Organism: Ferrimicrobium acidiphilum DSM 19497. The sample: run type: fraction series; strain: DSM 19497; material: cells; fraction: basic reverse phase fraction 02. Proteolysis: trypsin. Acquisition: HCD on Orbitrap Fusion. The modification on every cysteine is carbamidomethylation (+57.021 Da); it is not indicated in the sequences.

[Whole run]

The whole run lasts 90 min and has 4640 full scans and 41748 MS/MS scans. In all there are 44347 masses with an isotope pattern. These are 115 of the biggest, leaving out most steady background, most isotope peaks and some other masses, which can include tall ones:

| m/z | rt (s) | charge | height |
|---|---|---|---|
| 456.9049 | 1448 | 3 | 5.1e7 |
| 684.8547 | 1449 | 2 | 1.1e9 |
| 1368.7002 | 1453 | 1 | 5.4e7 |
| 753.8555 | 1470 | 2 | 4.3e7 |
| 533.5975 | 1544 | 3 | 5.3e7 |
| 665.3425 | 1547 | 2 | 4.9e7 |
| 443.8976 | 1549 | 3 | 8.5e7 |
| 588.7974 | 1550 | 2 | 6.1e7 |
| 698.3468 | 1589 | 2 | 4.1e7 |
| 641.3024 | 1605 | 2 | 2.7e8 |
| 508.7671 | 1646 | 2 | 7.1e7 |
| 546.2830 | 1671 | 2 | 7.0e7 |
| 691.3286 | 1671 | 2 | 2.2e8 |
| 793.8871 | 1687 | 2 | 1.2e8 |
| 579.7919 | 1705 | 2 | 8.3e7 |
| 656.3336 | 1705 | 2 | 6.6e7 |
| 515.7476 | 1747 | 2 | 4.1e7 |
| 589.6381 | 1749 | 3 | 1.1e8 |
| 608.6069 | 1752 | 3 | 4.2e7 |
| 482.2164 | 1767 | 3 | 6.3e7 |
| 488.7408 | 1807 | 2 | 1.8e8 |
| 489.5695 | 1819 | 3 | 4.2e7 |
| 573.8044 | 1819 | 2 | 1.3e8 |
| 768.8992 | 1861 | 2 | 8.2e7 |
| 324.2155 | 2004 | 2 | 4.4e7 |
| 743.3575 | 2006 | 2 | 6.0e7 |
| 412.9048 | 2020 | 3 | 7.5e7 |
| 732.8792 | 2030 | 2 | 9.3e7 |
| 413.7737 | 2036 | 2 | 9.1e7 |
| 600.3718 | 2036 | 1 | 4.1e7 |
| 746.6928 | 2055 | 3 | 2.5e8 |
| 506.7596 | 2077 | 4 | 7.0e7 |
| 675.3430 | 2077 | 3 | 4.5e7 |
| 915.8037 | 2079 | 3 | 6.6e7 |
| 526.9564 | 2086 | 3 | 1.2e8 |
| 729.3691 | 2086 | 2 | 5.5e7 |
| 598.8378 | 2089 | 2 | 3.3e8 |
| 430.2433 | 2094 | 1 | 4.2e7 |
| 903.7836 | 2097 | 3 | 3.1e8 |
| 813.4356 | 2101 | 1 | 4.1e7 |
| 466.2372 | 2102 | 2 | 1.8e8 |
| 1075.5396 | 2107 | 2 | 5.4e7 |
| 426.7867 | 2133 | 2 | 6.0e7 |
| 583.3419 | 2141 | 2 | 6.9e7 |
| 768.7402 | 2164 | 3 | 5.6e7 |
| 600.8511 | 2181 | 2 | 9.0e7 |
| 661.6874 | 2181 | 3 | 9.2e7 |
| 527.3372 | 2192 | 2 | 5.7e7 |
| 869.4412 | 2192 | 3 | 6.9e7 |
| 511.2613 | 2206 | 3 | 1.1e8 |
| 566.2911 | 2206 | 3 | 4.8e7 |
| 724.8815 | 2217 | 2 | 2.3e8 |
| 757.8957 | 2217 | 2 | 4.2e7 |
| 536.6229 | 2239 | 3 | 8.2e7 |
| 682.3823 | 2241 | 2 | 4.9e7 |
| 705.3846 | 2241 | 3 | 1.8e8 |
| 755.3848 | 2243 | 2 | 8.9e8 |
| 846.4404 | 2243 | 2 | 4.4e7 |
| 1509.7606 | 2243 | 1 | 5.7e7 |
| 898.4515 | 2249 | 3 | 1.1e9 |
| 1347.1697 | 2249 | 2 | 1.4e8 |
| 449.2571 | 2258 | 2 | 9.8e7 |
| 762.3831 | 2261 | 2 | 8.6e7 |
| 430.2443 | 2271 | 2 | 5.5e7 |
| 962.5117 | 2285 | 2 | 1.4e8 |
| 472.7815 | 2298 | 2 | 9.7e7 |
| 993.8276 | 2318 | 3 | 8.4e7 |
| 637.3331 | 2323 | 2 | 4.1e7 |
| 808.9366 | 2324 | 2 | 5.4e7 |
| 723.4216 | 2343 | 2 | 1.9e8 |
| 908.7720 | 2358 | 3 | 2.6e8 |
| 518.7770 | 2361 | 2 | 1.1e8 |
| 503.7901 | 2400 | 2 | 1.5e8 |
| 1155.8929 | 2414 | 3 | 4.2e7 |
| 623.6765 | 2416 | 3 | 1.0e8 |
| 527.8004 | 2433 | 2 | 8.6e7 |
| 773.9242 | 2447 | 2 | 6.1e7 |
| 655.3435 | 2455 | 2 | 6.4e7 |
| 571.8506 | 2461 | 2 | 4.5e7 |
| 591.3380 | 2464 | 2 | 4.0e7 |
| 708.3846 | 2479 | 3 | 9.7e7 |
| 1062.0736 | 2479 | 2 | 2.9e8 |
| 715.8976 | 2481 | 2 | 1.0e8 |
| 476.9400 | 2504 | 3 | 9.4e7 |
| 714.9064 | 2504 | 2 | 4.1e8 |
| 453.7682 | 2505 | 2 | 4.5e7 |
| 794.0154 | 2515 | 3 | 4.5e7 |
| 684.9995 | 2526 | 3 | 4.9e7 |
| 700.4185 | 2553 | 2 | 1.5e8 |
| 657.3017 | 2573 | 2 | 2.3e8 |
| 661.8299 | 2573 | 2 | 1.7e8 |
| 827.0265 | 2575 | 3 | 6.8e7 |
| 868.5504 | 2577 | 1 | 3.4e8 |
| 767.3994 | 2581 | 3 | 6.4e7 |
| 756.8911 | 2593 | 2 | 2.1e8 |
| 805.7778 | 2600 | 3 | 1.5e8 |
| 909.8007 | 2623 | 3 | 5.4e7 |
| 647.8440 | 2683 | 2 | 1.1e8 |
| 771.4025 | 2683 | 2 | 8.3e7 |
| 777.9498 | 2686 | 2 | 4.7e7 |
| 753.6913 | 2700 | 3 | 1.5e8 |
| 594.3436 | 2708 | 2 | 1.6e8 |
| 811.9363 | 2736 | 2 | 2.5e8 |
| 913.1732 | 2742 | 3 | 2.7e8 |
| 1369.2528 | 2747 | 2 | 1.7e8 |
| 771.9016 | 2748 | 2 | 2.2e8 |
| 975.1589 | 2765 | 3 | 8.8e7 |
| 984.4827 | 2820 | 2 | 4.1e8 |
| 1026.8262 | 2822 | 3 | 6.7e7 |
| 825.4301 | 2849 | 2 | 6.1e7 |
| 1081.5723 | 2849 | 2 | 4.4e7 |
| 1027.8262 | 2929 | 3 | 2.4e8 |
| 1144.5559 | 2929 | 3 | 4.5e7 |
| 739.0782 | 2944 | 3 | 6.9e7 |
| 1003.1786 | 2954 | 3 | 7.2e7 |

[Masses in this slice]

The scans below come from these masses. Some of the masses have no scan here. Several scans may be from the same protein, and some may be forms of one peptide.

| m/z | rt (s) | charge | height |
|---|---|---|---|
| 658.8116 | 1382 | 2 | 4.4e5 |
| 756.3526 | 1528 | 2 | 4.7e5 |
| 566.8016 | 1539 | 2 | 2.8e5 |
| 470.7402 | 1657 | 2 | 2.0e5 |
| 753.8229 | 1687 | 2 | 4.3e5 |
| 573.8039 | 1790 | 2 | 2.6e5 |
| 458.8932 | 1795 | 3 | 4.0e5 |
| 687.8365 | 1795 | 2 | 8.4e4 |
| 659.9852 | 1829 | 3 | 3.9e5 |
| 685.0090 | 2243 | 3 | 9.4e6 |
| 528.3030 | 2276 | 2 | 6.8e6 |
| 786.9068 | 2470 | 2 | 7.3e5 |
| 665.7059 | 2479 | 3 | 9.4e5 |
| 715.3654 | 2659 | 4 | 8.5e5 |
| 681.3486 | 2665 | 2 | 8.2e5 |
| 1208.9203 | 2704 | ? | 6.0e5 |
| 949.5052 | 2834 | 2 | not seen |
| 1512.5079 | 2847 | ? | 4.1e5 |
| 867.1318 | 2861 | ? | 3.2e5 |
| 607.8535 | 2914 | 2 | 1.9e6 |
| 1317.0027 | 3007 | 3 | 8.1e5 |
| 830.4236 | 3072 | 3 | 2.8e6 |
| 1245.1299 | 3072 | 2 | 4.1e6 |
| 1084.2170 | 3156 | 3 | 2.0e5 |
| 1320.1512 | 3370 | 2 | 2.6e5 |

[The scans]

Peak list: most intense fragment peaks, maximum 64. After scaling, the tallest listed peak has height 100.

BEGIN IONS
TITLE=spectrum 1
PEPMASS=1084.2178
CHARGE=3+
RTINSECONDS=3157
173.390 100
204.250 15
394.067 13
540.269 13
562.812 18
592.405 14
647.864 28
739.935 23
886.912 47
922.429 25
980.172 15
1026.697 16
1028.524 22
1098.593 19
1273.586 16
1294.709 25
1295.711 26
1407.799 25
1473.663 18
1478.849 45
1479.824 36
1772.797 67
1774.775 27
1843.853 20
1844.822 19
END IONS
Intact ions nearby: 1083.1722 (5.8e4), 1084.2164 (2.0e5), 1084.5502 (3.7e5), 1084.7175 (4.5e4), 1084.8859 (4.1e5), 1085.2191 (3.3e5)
ID: GLPSTRPIEFPVIAPSDAENMFDLLTYEK
Reliability: tentative, 60%
Lower-ranked matches: none found
Ion assignments:
- y4, 540.269
- y8, 1028.524
- y15, 1772.797
- y15(2+), 886.912
- y16, 1843.853
- y16(2+), 922.429
- b10, 1098.593
- b12, 1294.709
- b12(2+), 647.864
- b13, 1407.799
- b14, 1478.849
- b14(2+), 739.935
- b12 isotope, 1295.711

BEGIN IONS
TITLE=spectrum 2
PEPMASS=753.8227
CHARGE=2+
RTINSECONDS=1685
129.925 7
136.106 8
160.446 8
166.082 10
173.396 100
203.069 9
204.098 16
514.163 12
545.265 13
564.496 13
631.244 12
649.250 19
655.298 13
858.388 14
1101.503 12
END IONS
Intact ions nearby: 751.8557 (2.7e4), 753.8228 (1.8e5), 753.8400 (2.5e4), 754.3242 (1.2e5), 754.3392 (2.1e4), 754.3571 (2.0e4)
ID: EEM[Oxidation]SGVGGPSGDLANA
Reliability: tentative, 60%
Lower-ranked matches: none found
Ion assignments:
- y2, 204.098
- y10, 858.388
- y13, 1101.503
- b6, 649.250
- b6-18, 631.244

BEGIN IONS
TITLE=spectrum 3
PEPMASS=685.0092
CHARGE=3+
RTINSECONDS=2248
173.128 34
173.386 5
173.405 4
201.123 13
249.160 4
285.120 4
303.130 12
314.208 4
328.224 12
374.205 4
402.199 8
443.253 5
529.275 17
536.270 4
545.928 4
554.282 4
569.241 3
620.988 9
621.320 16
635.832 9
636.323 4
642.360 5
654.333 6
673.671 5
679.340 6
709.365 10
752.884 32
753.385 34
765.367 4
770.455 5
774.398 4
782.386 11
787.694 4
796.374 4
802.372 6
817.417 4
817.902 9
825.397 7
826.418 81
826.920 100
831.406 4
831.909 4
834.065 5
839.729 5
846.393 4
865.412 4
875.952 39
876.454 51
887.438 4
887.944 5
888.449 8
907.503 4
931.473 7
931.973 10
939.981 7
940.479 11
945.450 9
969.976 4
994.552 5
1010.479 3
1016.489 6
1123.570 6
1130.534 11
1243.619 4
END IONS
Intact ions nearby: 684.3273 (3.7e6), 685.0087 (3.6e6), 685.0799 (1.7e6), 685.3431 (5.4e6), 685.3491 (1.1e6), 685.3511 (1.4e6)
ID: SSQVFSFFESHKLPAGER
Reliability: confident, 99%
Lower-ranked matches: none found
Ion assignments:
- y5, 529.275
- y6, 642.360
- y7, 770.455
- y9, 994.552
- y11(2+), 635.832
- y12(2+), 709.365
- y13(2+), 752.884
- y14(2+), 826.418
- y15(2+), 875.952
- y16(2+), 939.981
- b3, 303.130
- b4, 402.199
- y14-18(2+), 817.417
- y14-17(2+), 817.902
- y16-17(2+), 931.473
- b3-18, 285.120
- a4, 374.205
- precursor-17(3+), 679.340
- y13(2+) isotope, 753.385
- y14(2+) isotope, 826.920
- y15(2+) isotope, 876.454
- y16-17(2+) isotope, 931.973
- y16(2+) isotope, 940.479

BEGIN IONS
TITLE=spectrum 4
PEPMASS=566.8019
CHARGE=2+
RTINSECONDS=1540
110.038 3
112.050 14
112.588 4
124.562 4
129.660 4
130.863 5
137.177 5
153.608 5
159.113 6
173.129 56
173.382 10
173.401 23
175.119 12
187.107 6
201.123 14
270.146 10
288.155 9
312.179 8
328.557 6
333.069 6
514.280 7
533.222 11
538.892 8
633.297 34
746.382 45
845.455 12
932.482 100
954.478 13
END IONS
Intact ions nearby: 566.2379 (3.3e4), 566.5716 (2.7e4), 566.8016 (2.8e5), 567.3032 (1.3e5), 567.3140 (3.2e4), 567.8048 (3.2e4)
ID: TVSVINGATDR
Reliability: confident, 99%
Lower-ranked matches: none found
Ion assignments:
- y1, 175.119
- y6, 633.297
- y7, 746.382
- y8, 845.455
- y9, 932.482
- b2, 201.123
- b3, 288.155
- b3-18, 270.146
- a2, 173.129
- internal-VS-28, 159.113
- internal-VS, 187.107

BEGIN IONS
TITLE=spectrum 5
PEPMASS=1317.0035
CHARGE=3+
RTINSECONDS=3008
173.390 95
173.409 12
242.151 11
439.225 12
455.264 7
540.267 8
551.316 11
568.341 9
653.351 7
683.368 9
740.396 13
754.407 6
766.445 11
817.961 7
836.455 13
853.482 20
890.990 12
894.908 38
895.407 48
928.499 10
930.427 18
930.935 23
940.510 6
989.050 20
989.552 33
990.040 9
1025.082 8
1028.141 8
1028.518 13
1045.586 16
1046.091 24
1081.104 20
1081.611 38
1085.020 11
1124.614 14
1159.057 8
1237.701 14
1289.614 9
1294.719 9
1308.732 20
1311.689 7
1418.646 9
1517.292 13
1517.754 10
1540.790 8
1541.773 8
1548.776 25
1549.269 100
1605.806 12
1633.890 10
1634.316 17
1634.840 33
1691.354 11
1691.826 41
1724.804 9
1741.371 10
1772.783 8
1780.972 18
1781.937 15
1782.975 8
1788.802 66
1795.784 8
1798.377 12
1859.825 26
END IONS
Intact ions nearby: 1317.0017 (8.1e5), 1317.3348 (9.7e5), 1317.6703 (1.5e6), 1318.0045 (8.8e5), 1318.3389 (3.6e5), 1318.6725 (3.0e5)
ID: LGALNVDGLPSTRPIEFPVIAPSDAENM[Oxidation]FDLLTYEK
Reliability: confident, 99%
Lower-ranked matches: none found
Ion assignments:
- y3, 439.225
- y4, 540.267
- y5, 653.351
- y6, 766.445
- y8, 1028.518
- y10, 1289.614
- y11, 1418.646
- y15, 1788.802
- y15(2+), 894.908
- y16, 1859.825
- y16(2+), 930.427
- y19(2+), 1085.020
- y27(2+), 1548.776
- y30(2+), 1691.354
- b3, 242.151
- b6, 568.341
- b7, 683.368
- b8, 740.396
- b9, 853.482
- b13, 1294.719
- b16, 1633.890
- b17, 1780.972
- b17(2+), 890.990
- b19(2+), 989.050
- b20(2+), 1045.586
- b21(2+), 1081.104
- y15-64, 1724.804
- b6-17, 551.316
- b9-17, 836.455
- y15(2+) isotope, 895.407
- y16(2+) isotope, 930.935
- b19(2+) isotope, 989.552
- b20(2+) isotope, 1046.091
- b21(2+) isotope, 1081.611

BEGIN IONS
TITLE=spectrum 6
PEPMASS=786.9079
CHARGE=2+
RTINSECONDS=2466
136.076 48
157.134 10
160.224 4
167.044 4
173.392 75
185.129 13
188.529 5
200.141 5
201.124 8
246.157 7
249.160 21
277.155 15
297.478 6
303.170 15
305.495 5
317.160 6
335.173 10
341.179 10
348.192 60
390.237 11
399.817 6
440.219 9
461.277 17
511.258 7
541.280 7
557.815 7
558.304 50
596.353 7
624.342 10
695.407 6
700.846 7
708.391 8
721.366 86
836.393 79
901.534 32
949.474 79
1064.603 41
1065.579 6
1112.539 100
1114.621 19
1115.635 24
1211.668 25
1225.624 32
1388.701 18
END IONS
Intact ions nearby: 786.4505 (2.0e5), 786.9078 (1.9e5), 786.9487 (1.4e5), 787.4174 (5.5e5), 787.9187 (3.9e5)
ID: ALYLYLDYPSQAR
Reliability: confident, 99%
Lower-ranked matches: none found
Ion assignments:
- y2, 246.157
- y5, 558.304
- y6, 721.366
- y7, 836.393
- y8, 949.474
- y9, 1112.539
- y10, 1225.624
- y11, 1388.701
- b2, 185.129
- b3, 348.192
- b4, 461.277
- b5, 624.342
- y5-17, 541.280
- a2, 157.134
- internal-LY-28, 249.160
- internal-LY, 277.155
- internal-LYL, 390.237
- internal-YLY, 440.219
- imm(Y), 136.076

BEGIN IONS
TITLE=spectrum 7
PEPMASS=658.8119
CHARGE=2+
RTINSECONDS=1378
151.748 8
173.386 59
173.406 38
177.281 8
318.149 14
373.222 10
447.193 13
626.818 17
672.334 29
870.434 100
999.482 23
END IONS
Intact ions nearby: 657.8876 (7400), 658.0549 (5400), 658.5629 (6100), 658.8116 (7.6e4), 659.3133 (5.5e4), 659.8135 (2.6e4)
ID: LGM[Oxidation]EPTPSDTPR
Reliability: fairly confident, 90%
Lower-ranked matches: none found
Ion assignments:
- y3, 373.222
- y6, 672.334
- y8, 870.434
- y9, 999.482
- b3, 318.149
- b4, 447.193
- precursor-64(2+), 626.818

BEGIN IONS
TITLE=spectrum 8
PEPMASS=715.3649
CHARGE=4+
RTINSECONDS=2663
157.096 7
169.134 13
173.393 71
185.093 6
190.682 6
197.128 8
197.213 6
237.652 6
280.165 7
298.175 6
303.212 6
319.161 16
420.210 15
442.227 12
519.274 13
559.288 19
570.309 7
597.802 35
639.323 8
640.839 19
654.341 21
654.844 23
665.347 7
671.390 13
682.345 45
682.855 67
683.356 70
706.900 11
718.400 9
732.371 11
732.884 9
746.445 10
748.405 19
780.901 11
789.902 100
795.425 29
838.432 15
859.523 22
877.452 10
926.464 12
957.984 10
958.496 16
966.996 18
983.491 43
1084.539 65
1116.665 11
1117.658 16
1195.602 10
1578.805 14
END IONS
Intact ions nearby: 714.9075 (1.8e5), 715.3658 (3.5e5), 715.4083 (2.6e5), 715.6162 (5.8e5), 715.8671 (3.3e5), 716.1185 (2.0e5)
ID: VTHTLHVDSFGLGVDPVTGMLYVTN[Deamidated]GK
Reliability: fairly confident, 95%
Lower-ranked matches: none found
Ion assignments:
- y3, 319.161
- y4, 420.210
- y5, 519.274
- y6, 682.345
- y7, 795.425
- y8, 926.464
- y9, 983.491
- y10, 1084.539
- y12(2+), 640.839
- b11(2+), 597.802
- b12(2+), 654.341
- b13(2+), 682.855
- b15, 1578.805
- b15(2+), 789.902
- b16(2+), 838.432
- b16(3+), 559.288
- b19(2+), 966.996
- b15-18(2+), 780.901
- b19-18(2+), 957.984
- internal-GV, 157.096
- internal-PV-28, 169.134
- internal-PV, 197.128
- internal-PVT-18, 280.165
- internal-PVT, 298.175
- b12(2+) isotope, 654.844
- b13(2+) isotope, 683.356

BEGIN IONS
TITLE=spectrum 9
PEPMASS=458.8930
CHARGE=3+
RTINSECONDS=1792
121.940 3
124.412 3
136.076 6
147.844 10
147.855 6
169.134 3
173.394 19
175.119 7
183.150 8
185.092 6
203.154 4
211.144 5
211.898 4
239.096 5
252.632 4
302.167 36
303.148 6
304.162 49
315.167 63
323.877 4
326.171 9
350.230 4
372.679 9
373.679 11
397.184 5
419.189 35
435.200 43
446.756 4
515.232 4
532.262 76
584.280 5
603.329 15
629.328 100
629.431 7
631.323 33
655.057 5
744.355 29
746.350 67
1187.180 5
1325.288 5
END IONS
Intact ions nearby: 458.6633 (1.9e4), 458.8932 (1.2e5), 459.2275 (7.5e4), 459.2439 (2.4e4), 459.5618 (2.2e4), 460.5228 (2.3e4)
ID: YRN[Deamidated]PVDPLDER
Reliability: confident, 99%
Lower-ranked matches: none found
Ion assignments:
- y1, 175.119
- y2, 304.162
- y3, 419.189
- y5, 629.328
- y5(2+), 315.167
- y6, 744.355
- y6(2+), 372.679
- b3, 435.200
- b5, 631.323
- b6, 746.350
- b6(2+), 373.679
- b2-17, 303.148
- b4-17, 515.232
- a5, 603.329
- internal-PL-28, 183.150
- internal-PL, 211.144
- internal-DPL, 326.171
- imm(Y), 136.076

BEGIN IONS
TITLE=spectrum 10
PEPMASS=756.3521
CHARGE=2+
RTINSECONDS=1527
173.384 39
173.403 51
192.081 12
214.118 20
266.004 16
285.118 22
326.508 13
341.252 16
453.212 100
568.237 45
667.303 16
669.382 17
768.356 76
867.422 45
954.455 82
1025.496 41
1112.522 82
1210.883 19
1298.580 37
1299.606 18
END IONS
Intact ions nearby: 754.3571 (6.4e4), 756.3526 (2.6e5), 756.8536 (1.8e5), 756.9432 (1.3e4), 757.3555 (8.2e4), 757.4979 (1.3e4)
ID: VNGESASVTVDPAHE
Reliability: confident, 99%
Lower-ranked matches: none found
Ion assignments:
- y2, 285.118
- y4, 453.212
- y5, 568.237
- y6, 667.303
- y7, 768.356
- y8, 867.422
- y9, 954.455
- y10, 1025.496
- y11, 1112.522
- y13, 1298.580
- b2, 214.118

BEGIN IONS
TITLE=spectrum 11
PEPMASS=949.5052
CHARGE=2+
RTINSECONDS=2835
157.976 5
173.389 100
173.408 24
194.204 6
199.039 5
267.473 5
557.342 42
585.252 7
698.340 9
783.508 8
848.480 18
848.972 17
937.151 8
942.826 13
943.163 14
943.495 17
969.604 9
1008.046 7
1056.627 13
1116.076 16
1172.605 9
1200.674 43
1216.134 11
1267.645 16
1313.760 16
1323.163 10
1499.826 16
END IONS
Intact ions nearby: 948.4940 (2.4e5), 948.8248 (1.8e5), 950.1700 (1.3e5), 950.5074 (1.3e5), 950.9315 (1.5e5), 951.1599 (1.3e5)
ID: SDPVGEIGSSWLIPVVSR
Reliability: fairly confident, 90%
Lower-ranked matches: none found
Ion assignments:
- y5, 557.342
- y7, 783.508
- y8, 969.604
- y9, 1056.627
- y11, 1200.674
- y12, 1313.760
- y14, 1499.826
- y16(2+), 848.480
- b6, 585.252
- b7, 698.340

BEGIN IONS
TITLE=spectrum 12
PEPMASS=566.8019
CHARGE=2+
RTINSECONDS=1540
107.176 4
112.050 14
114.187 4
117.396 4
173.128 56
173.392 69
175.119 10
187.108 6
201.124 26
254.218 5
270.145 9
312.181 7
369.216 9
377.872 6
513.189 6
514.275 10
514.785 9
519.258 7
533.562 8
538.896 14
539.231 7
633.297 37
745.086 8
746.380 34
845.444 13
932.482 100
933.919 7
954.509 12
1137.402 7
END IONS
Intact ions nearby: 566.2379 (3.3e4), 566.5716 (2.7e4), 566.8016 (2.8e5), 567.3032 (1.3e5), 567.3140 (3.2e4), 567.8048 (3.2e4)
The same precursor as scan 4 and at about the same time. Recurring here: scan 4's b2, y1, y6, y7, y8 and y9.
ID: TVSVINGATDR
Reliability: confident, 99%
Lower-ranked matches: none found
Ion assignments:
- y1, 175.119
- y5, 519.258
- y6, 633.297
- y7, 746.380
- y8, 845.444
- y9, 932.482
- b2, 201.124
- b3-18, 270.145
- b4-18, 369.216
- a2, 173.128
- internal-VS, 187.108

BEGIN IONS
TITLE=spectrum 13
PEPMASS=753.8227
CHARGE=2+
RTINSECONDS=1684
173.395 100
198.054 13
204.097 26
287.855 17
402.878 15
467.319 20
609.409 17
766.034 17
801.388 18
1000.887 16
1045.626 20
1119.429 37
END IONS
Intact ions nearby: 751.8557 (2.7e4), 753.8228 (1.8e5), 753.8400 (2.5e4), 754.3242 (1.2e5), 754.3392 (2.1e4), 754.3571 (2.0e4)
ID: EEM[Oxidation]SGVGGPSGDLANA
Reliability: tentative, 55%
Lower-ranked matches: none found
Ion assignments:
- y2, 204.097
- y9, 801.388
- b12, 1119.429

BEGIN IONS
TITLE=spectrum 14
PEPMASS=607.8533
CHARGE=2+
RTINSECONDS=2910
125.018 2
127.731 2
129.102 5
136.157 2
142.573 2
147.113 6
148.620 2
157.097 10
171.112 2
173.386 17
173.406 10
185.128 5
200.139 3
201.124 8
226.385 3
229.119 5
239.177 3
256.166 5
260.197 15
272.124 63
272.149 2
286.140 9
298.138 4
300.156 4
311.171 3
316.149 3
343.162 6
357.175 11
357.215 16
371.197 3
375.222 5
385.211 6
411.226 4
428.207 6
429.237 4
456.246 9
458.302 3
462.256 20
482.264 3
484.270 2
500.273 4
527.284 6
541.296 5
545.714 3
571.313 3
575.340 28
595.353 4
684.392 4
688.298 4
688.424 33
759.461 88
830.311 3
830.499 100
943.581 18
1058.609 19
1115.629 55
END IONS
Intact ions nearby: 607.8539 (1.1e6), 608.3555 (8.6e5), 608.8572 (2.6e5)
ID: VGDLAALLSDLK
Reliability: confident, 99%
Lower-ranked matches: none found
Ion assignments:
- y1, 147.113
- y2, 260.197
- y3, 375.222
- y4, 462.256
- y5, 575.340
- y6, 688.424
- y7, 759.461
- y8, 830.499
- y9, 943.581
- y10, 1058.609
- y11, 1115.629
- b2, 157.097
- b3, 272.124
- b4, 385.211
- b5, 456.246
- b6, 527.284
- y3-18, 357.215
- a2, 129.102
- internal-LA, 185.128
- internal-LS, 201.124
- internal-DL, 229.119
- internal-LAA, 256.166
- internal-GDL, 286.140
- internal-LSD-18, 298.138
- internal-DLA, 300.156
- internal-LSD, 316.149
- internal-GDLA, 357.175
- internal-LLSD, 429.237

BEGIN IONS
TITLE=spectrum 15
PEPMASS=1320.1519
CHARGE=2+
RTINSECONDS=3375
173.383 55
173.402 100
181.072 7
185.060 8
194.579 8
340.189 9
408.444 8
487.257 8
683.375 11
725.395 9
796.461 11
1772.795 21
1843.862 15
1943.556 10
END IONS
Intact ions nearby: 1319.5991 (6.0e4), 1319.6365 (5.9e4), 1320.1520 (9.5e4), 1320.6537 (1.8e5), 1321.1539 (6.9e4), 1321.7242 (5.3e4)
ID: PIEFPVIAPSDAENMFDLLTYEK
Reliability: tentative, 60%
Lower-ranked matches: none found
Ion assignments:
- y15, 1772.795
- y16, 1843.862
- b3, 340.189
- b4, 487.257
- b6, 683.375
- b7, 796.461

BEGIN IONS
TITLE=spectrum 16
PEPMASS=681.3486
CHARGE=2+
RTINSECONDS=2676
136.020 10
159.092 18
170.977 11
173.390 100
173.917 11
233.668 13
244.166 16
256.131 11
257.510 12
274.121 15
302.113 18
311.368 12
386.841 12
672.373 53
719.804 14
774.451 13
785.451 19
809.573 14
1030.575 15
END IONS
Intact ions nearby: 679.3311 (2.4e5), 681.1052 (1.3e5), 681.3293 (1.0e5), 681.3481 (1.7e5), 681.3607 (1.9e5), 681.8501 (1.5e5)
ID: DWFQIPYPAPK
Reliability: fairly confident, 90%
Lower-ranked matches: none found
Ion assignments:
- y2, 244.166
- y6, 672.373
- y7, 785.451
- b2, 302.113
- a2, 274.121
- imm(W), 159.092

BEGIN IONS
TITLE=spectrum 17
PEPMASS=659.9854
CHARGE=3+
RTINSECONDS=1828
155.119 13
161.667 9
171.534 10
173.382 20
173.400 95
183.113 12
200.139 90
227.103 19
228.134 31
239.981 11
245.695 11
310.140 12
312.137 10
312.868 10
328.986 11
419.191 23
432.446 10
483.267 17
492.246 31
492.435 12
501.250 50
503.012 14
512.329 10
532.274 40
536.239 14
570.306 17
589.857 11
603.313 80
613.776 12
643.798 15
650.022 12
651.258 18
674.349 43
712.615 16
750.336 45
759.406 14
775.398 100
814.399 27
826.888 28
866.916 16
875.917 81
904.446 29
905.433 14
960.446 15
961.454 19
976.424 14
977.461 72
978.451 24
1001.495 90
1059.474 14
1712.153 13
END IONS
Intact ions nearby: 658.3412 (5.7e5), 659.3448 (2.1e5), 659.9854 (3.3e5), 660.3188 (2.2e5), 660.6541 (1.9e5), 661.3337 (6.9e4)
ID: NIVDKDEYPQ[Deamidated]TAAIEDR
Reliability: confident, 99%
Lower-ranked matches: none found
Ion assignments:
- y3, 419.191
- y4, 532.274
- y5, 603.313
- y6, 674.349
- y7, 775.398
- y8, 904.446
- y9, 1001.495
- y9(2+), 501.250
- y15(2+), 875.917
- b2, 228.134
- b7, 814.399
- b8, 977.461
- y9-18(2+), 492.246
- y15-18(2+), 866.916
- b8-17, 960.446
- b11-18(2+), 643.798
- a2, 200.139
- internal-PQ[Deamidated], 227.103
- internal-KDEY, 536.239

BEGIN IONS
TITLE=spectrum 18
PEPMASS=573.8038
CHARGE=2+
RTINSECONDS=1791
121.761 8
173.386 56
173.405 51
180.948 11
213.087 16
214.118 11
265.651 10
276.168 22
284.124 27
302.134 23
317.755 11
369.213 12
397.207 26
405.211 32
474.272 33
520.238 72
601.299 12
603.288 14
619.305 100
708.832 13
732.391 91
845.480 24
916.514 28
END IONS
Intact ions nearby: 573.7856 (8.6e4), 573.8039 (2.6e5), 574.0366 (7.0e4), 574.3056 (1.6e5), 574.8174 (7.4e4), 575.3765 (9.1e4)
ID: ETALLVDETR
Reliability: confident, 99%
Lower-ranked matches: none found
Ion assignments:
- y2, 276.168
- y3, 405.211
- y4, 520.238
- y5, 619.305
- y6, 732.391
- y7, 845.480
- y8, 916.514
- b3, 302.134
- y5-18, 601.299
- b2-18, 213.087
- b3-18, 284.124
- b4-18, 397.207

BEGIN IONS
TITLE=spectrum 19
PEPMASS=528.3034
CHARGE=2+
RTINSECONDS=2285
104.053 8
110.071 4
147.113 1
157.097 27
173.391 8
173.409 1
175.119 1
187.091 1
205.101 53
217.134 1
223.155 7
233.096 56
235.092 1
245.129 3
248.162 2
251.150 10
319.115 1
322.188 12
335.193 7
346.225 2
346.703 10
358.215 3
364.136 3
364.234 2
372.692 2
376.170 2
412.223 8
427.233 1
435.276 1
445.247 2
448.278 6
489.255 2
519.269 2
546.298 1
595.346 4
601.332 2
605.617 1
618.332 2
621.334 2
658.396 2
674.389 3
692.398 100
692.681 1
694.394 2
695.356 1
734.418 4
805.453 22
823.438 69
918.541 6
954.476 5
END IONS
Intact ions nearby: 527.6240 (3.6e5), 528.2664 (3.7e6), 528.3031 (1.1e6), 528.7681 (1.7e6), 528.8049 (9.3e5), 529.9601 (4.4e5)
ID: HLLALADFR
Reliability: confident, 99%
Lower-ranked matches: none found
Ion assignments:
- y1, 175.119
- y2, 322.188
- y5, 621.334
- y7, 805.453
- y8, 918.541
- b2, 251.150
- b3, 364.234
- b4, 435.276
- b7, 734.418
- b3-18, 346.225
- a2, 223.155
- imm(H), 110.071
Another precursor seems to contribute: TMMPFLSTK, 2+, precursor 528.27. Ions: y1 147.113, b2 233.096, y2 248.162, y3 335.193, b3 364.136, y4 448.278, y5 595.346, y6 692.398, y7 823.438, y8 954.476

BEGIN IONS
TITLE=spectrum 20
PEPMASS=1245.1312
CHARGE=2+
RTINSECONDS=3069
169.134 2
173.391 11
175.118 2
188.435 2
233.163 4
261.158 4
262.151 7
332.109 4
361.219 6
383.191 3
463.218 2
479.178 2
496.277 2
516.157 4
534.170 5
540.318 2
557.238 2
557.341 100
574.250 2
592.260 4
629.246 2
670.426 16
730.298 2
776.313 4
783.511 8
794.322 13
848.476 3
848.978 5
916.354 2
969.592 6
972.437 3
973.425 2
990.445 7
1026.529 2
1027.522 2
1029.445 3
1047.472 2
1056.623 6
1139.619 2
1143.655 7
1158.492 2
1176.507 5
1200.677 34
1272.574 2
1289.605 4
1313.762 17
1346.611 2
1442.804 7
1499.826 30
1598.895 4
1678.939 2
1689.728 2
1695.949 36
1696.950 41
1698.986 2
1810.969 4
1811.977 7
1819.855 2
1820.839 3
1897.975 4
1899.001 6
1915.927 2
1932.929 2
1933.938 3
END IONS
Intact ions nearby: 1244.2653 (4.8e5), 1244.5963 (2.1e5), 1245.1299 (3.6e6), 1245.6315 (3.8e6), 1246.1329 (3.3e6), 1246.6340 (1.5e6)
Compared with scan 11, the neutral mass is about 591.25 Da heavier. The peaks in common include scan 11's y5, y7, y8, y9, y11, y12, y14 and y16(2+). Shifted by that mass: scan 11's b6 to 1176.507 (b11 here), b7 to 1289.605 (b12 here).
ID: FLSDESDPVGEIGSSWLIPVVSR
Reliability: confident, 99%
Lower-ranked matches: none found
Ion assignments:
- y1, 175.118
- y2, 262.151
- y3, 361.219
- y5, 557.341
- y6, 670.426
- y7, 783.511
- y8, 969.592
- y9, 1056.623
- y10, 1143.655
- y11, 1200.677
- y12, 1313.762
- y13, 1442.804
- y14, 1499.826
- y15, 1598.895
- y16, 1695.949
- y16(2+), 848.476
- y17, 1810.969
- b2, 261.158
- b4, 463.218
- b5, 592.260
- b7, 794.322
- b9, 990.445
- b10, 1047.472
- b11, 1176.507
- b12, 1289.605
- b13, 1346.611
- b17, 1819.855
- b18, 1932.929
- y5-17, 540.318
- b5-18, 574.250
- b7-18, 776.313
- b9-18, 972.437
- b11-18, 1158.492
- a2, 233.163
- internal-SDE, 332.109
- internal-PVGE, 383.191
- internal-PVGEI, 496.277
- y16(2+) isotope, 848.978
- y16 isotope, 1696.950
- y17 isotope, 1811.977
- b18 isotope, 1933.938

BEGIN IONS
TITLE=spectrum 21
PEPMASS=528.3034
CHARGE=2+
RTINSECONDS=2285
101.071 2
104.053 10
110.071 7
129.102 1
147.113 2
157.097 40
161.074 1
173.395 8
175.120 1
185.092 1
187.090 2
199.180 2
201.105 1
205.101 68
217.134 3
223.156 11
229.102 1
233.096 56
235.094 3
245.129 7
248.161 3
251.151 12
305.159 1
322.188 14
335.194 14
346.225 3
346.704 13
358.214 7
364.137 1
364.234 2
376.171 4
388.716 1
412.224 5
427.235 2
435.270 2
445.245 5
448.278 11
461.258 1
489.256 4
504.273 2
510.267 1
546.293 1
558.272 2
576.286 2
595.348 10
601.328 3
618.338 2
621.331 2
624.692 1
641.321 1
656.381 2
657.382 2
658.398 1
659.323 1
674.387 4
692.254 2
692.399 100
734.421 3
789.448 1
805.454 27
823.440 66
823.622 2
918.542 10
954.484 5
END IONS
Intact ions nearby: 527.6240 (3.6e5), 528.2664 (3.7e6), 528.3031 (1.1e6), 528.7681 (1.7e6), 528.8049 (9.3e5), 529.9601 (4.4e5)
The same precursor as scan 19 and at about the same time. Recurring here: that scan's b3, b4, b7, y1, y2, y5, y7 and y8.
ID: HLLALADFR
Reliability: confident, 99%
Lower-ranked matches: none found
Ion assignments:
- y1, 175.120
- y2, 322.188
- y5, 621.331
- y7, 805.454
- y8, 918.542
- b2, 251.151
- b3, 364.234
- b4, 435.270
- b7, 734.421
- y2-17, 305.159
- b3-18, 346.225
- a2, 223.156
- imm(H), 110.071
Another precursor seems to contribute: TMMPFLSTK, 2+, precursor 528.27. Ions: y1 147.113, b2 233.096, y2 248.161, y3 335.194, b3 364.137, y4 448.278, y5 595.348, y6 692.399, y7 823.440, y8 954.484

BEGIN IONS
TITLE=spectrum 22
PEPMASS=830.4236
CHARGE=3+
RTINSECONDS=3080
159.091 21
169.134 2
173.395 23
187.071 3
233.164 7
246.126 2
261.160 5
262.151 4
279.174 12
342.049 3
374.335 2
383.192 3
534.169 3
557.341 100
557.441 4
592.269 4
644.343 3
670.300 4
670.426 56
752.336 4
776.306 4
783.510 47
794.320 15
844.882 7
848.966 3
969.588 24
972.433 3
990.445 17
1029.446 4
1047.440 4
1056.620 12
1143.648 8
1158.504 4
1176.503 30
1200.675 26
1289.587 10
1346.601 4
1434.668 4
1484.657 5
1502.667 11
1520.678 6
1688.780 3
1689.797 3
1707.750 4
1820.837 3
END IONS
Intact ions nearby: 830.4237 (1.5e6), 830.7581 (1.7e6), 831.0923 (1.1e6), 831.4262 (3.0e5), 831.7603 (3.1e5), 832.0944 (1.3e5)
The same neutral mass as scan 20, at another charge and at about the same time. Recurring here: scan 20's y2, y5, y6, y7, y8, y9, y10 and y11.
ID: FLSDESDPVGEIGSSWLIPVVSR
Reliability: confident, 99%
Lower-ranked matches: none found
Ion assignments:
- y2, 262.151
- y5, 557.341
- y5(2+), 279.174
- y6, 670.426
- y7, 783.510
- y8, 969.588
- y9, 1056.620
- y10, 1143.648
- y11, 1200.675
- b2, 261.160
- b7, 794.320
- b9, 990.445
- b11, 1176.503
- b12, 1289.587
- b13, 1346.601
- b15, 1520.678
- b7-18, 776.306
- b9-18, 972.433
- b10-18, 1029.446
- b11-18, 1158.504
- b15-18, 1502.667
- a2, 233.164
- internal-GE, 187.071
- internal-PVGE, 383.192
- imm(W), 159.091

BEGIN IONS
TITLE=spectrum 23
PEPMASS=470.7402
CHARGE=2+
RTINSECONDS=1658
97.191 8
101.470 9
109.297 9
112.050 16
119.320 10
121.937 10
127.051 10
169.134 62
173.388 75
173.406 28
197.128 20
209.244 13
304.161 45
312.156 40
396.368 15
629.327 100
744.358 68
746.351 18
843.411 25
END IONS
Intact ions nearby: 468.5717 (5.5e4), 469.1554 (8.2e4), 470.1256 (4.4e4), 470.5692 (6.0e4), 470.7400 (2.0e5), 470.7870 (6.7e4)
Compared with scan 9, this peptide measures about 434.19 Da lighter. Recurring here: scan 9's y2, y5 and y6. Shifted by that mass: that scan's b5 to 197.128 (b2 here), b6 to 312.156 (b3 here).
ID: PVDPLDER
Reliability: confident, 98%
Lower-ranked matches: none found
Ion assignments:
- y2, 304.161
- y5, 629.327
- y6, 744.358
- b2, 197.128
- b3, 312.156
- a2, 169.134

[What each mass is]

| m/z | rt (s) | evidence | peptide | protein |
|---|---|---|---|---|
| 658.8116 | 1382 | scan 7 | LGM[Oxidation]EPTPSDTPR | pepN |
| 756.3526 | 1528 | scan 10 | VNGESASVTVDPAHE | pepN |
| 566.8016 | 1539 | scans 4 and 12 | TVSVINGATDR | YncE family protein (A0A0D8FUT1) |
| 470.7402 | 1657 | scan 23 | PVDPLDER | pepN |
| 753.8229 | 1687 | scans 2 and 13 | EEM[Oxidation]SGVGGPSGDLANA (uncertain) | pepN, if the peptide is right |
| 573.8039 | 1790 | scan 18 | ETALLVDETR | pepN |
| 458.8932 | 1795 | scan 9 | YRN[Deamidated]PVDPLDER | pepN |
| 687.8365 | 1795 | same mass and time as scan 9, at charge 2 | YRN[Deamidated]PVDPLDER | pepN |
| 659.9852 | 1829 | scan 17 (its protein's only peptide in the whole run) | NIVDKDEYPQ[Deamidated]TAAIEDR | gadB (rests on one peptide) |
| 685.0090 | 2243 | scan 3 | SSQVFSFFESHKLPAGER | pepN |
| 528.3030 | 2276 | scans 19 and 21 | HLLALADFR | pepN |
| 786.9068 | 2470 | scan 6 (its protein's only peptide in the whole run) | ALYLYLDYPSQAR | Replication factor C large subunit (A0A0D8FXW2) (rests on one peptide) |
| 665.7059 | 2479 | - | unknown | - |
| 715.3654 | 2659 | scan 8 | VTHTLHVDSFGLGVDPVTGMLYVTN[Deamidated]GK | YncE family protein (A0A0D8FUT1) |
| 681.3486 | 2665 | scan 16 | DWFQIPYPAPK | pepN |
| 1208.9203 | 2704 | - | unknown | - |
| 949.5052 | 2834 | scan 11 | SDPVGEIGSSWLIPVVSR | pepN |
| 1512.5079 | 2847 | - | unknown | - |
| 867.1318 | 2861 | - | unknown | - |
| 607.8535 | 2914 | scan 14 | VGDLAALLSDLK | ruvB |
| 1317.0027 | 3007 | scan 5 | LGALNVDGLPSTRPIEFPVIAPSDAENM[Oxidation]FDLLTYEK | pepN |
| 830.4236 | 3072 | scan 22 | FLSDESDPVGEIGSSWLIPVVSR | pepN |
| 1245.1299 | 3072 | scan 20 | FLSDESDPVGEIGSSWLIPVVSR | pepN |
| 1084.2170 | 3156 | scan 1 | GLPSTRPIEFPVIAPSDAENMFDLLTYEK (uncertain) | pepN, if the peptide is right |
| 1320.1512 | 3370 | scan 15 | PIEFPVIAPSDAENMFDLLTYEK (uncertain) | pepN, if the peptide is right |

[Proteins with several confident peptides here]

- Scans 3, 5, 7, 9, 10, 11, 16, 18, 19, 20, 21, 22 and 23: 11 peptides of Aminopeptidase (pepN, A0A0D8FXE1). These scans cover residues 62-76, 243-253, 277-286, 353-388, 472-494, 627-638, 705-715, 717-725 and 802-819 of its 847 residues. Scans 1, 2, 13 and 15 may belong here too.
- Scans 4, 8 and 12: 2 peptides of YncE family protein (FEAC_11740, A0A0D8FUT1). These scans cover residues 92-129 of its 392 residues.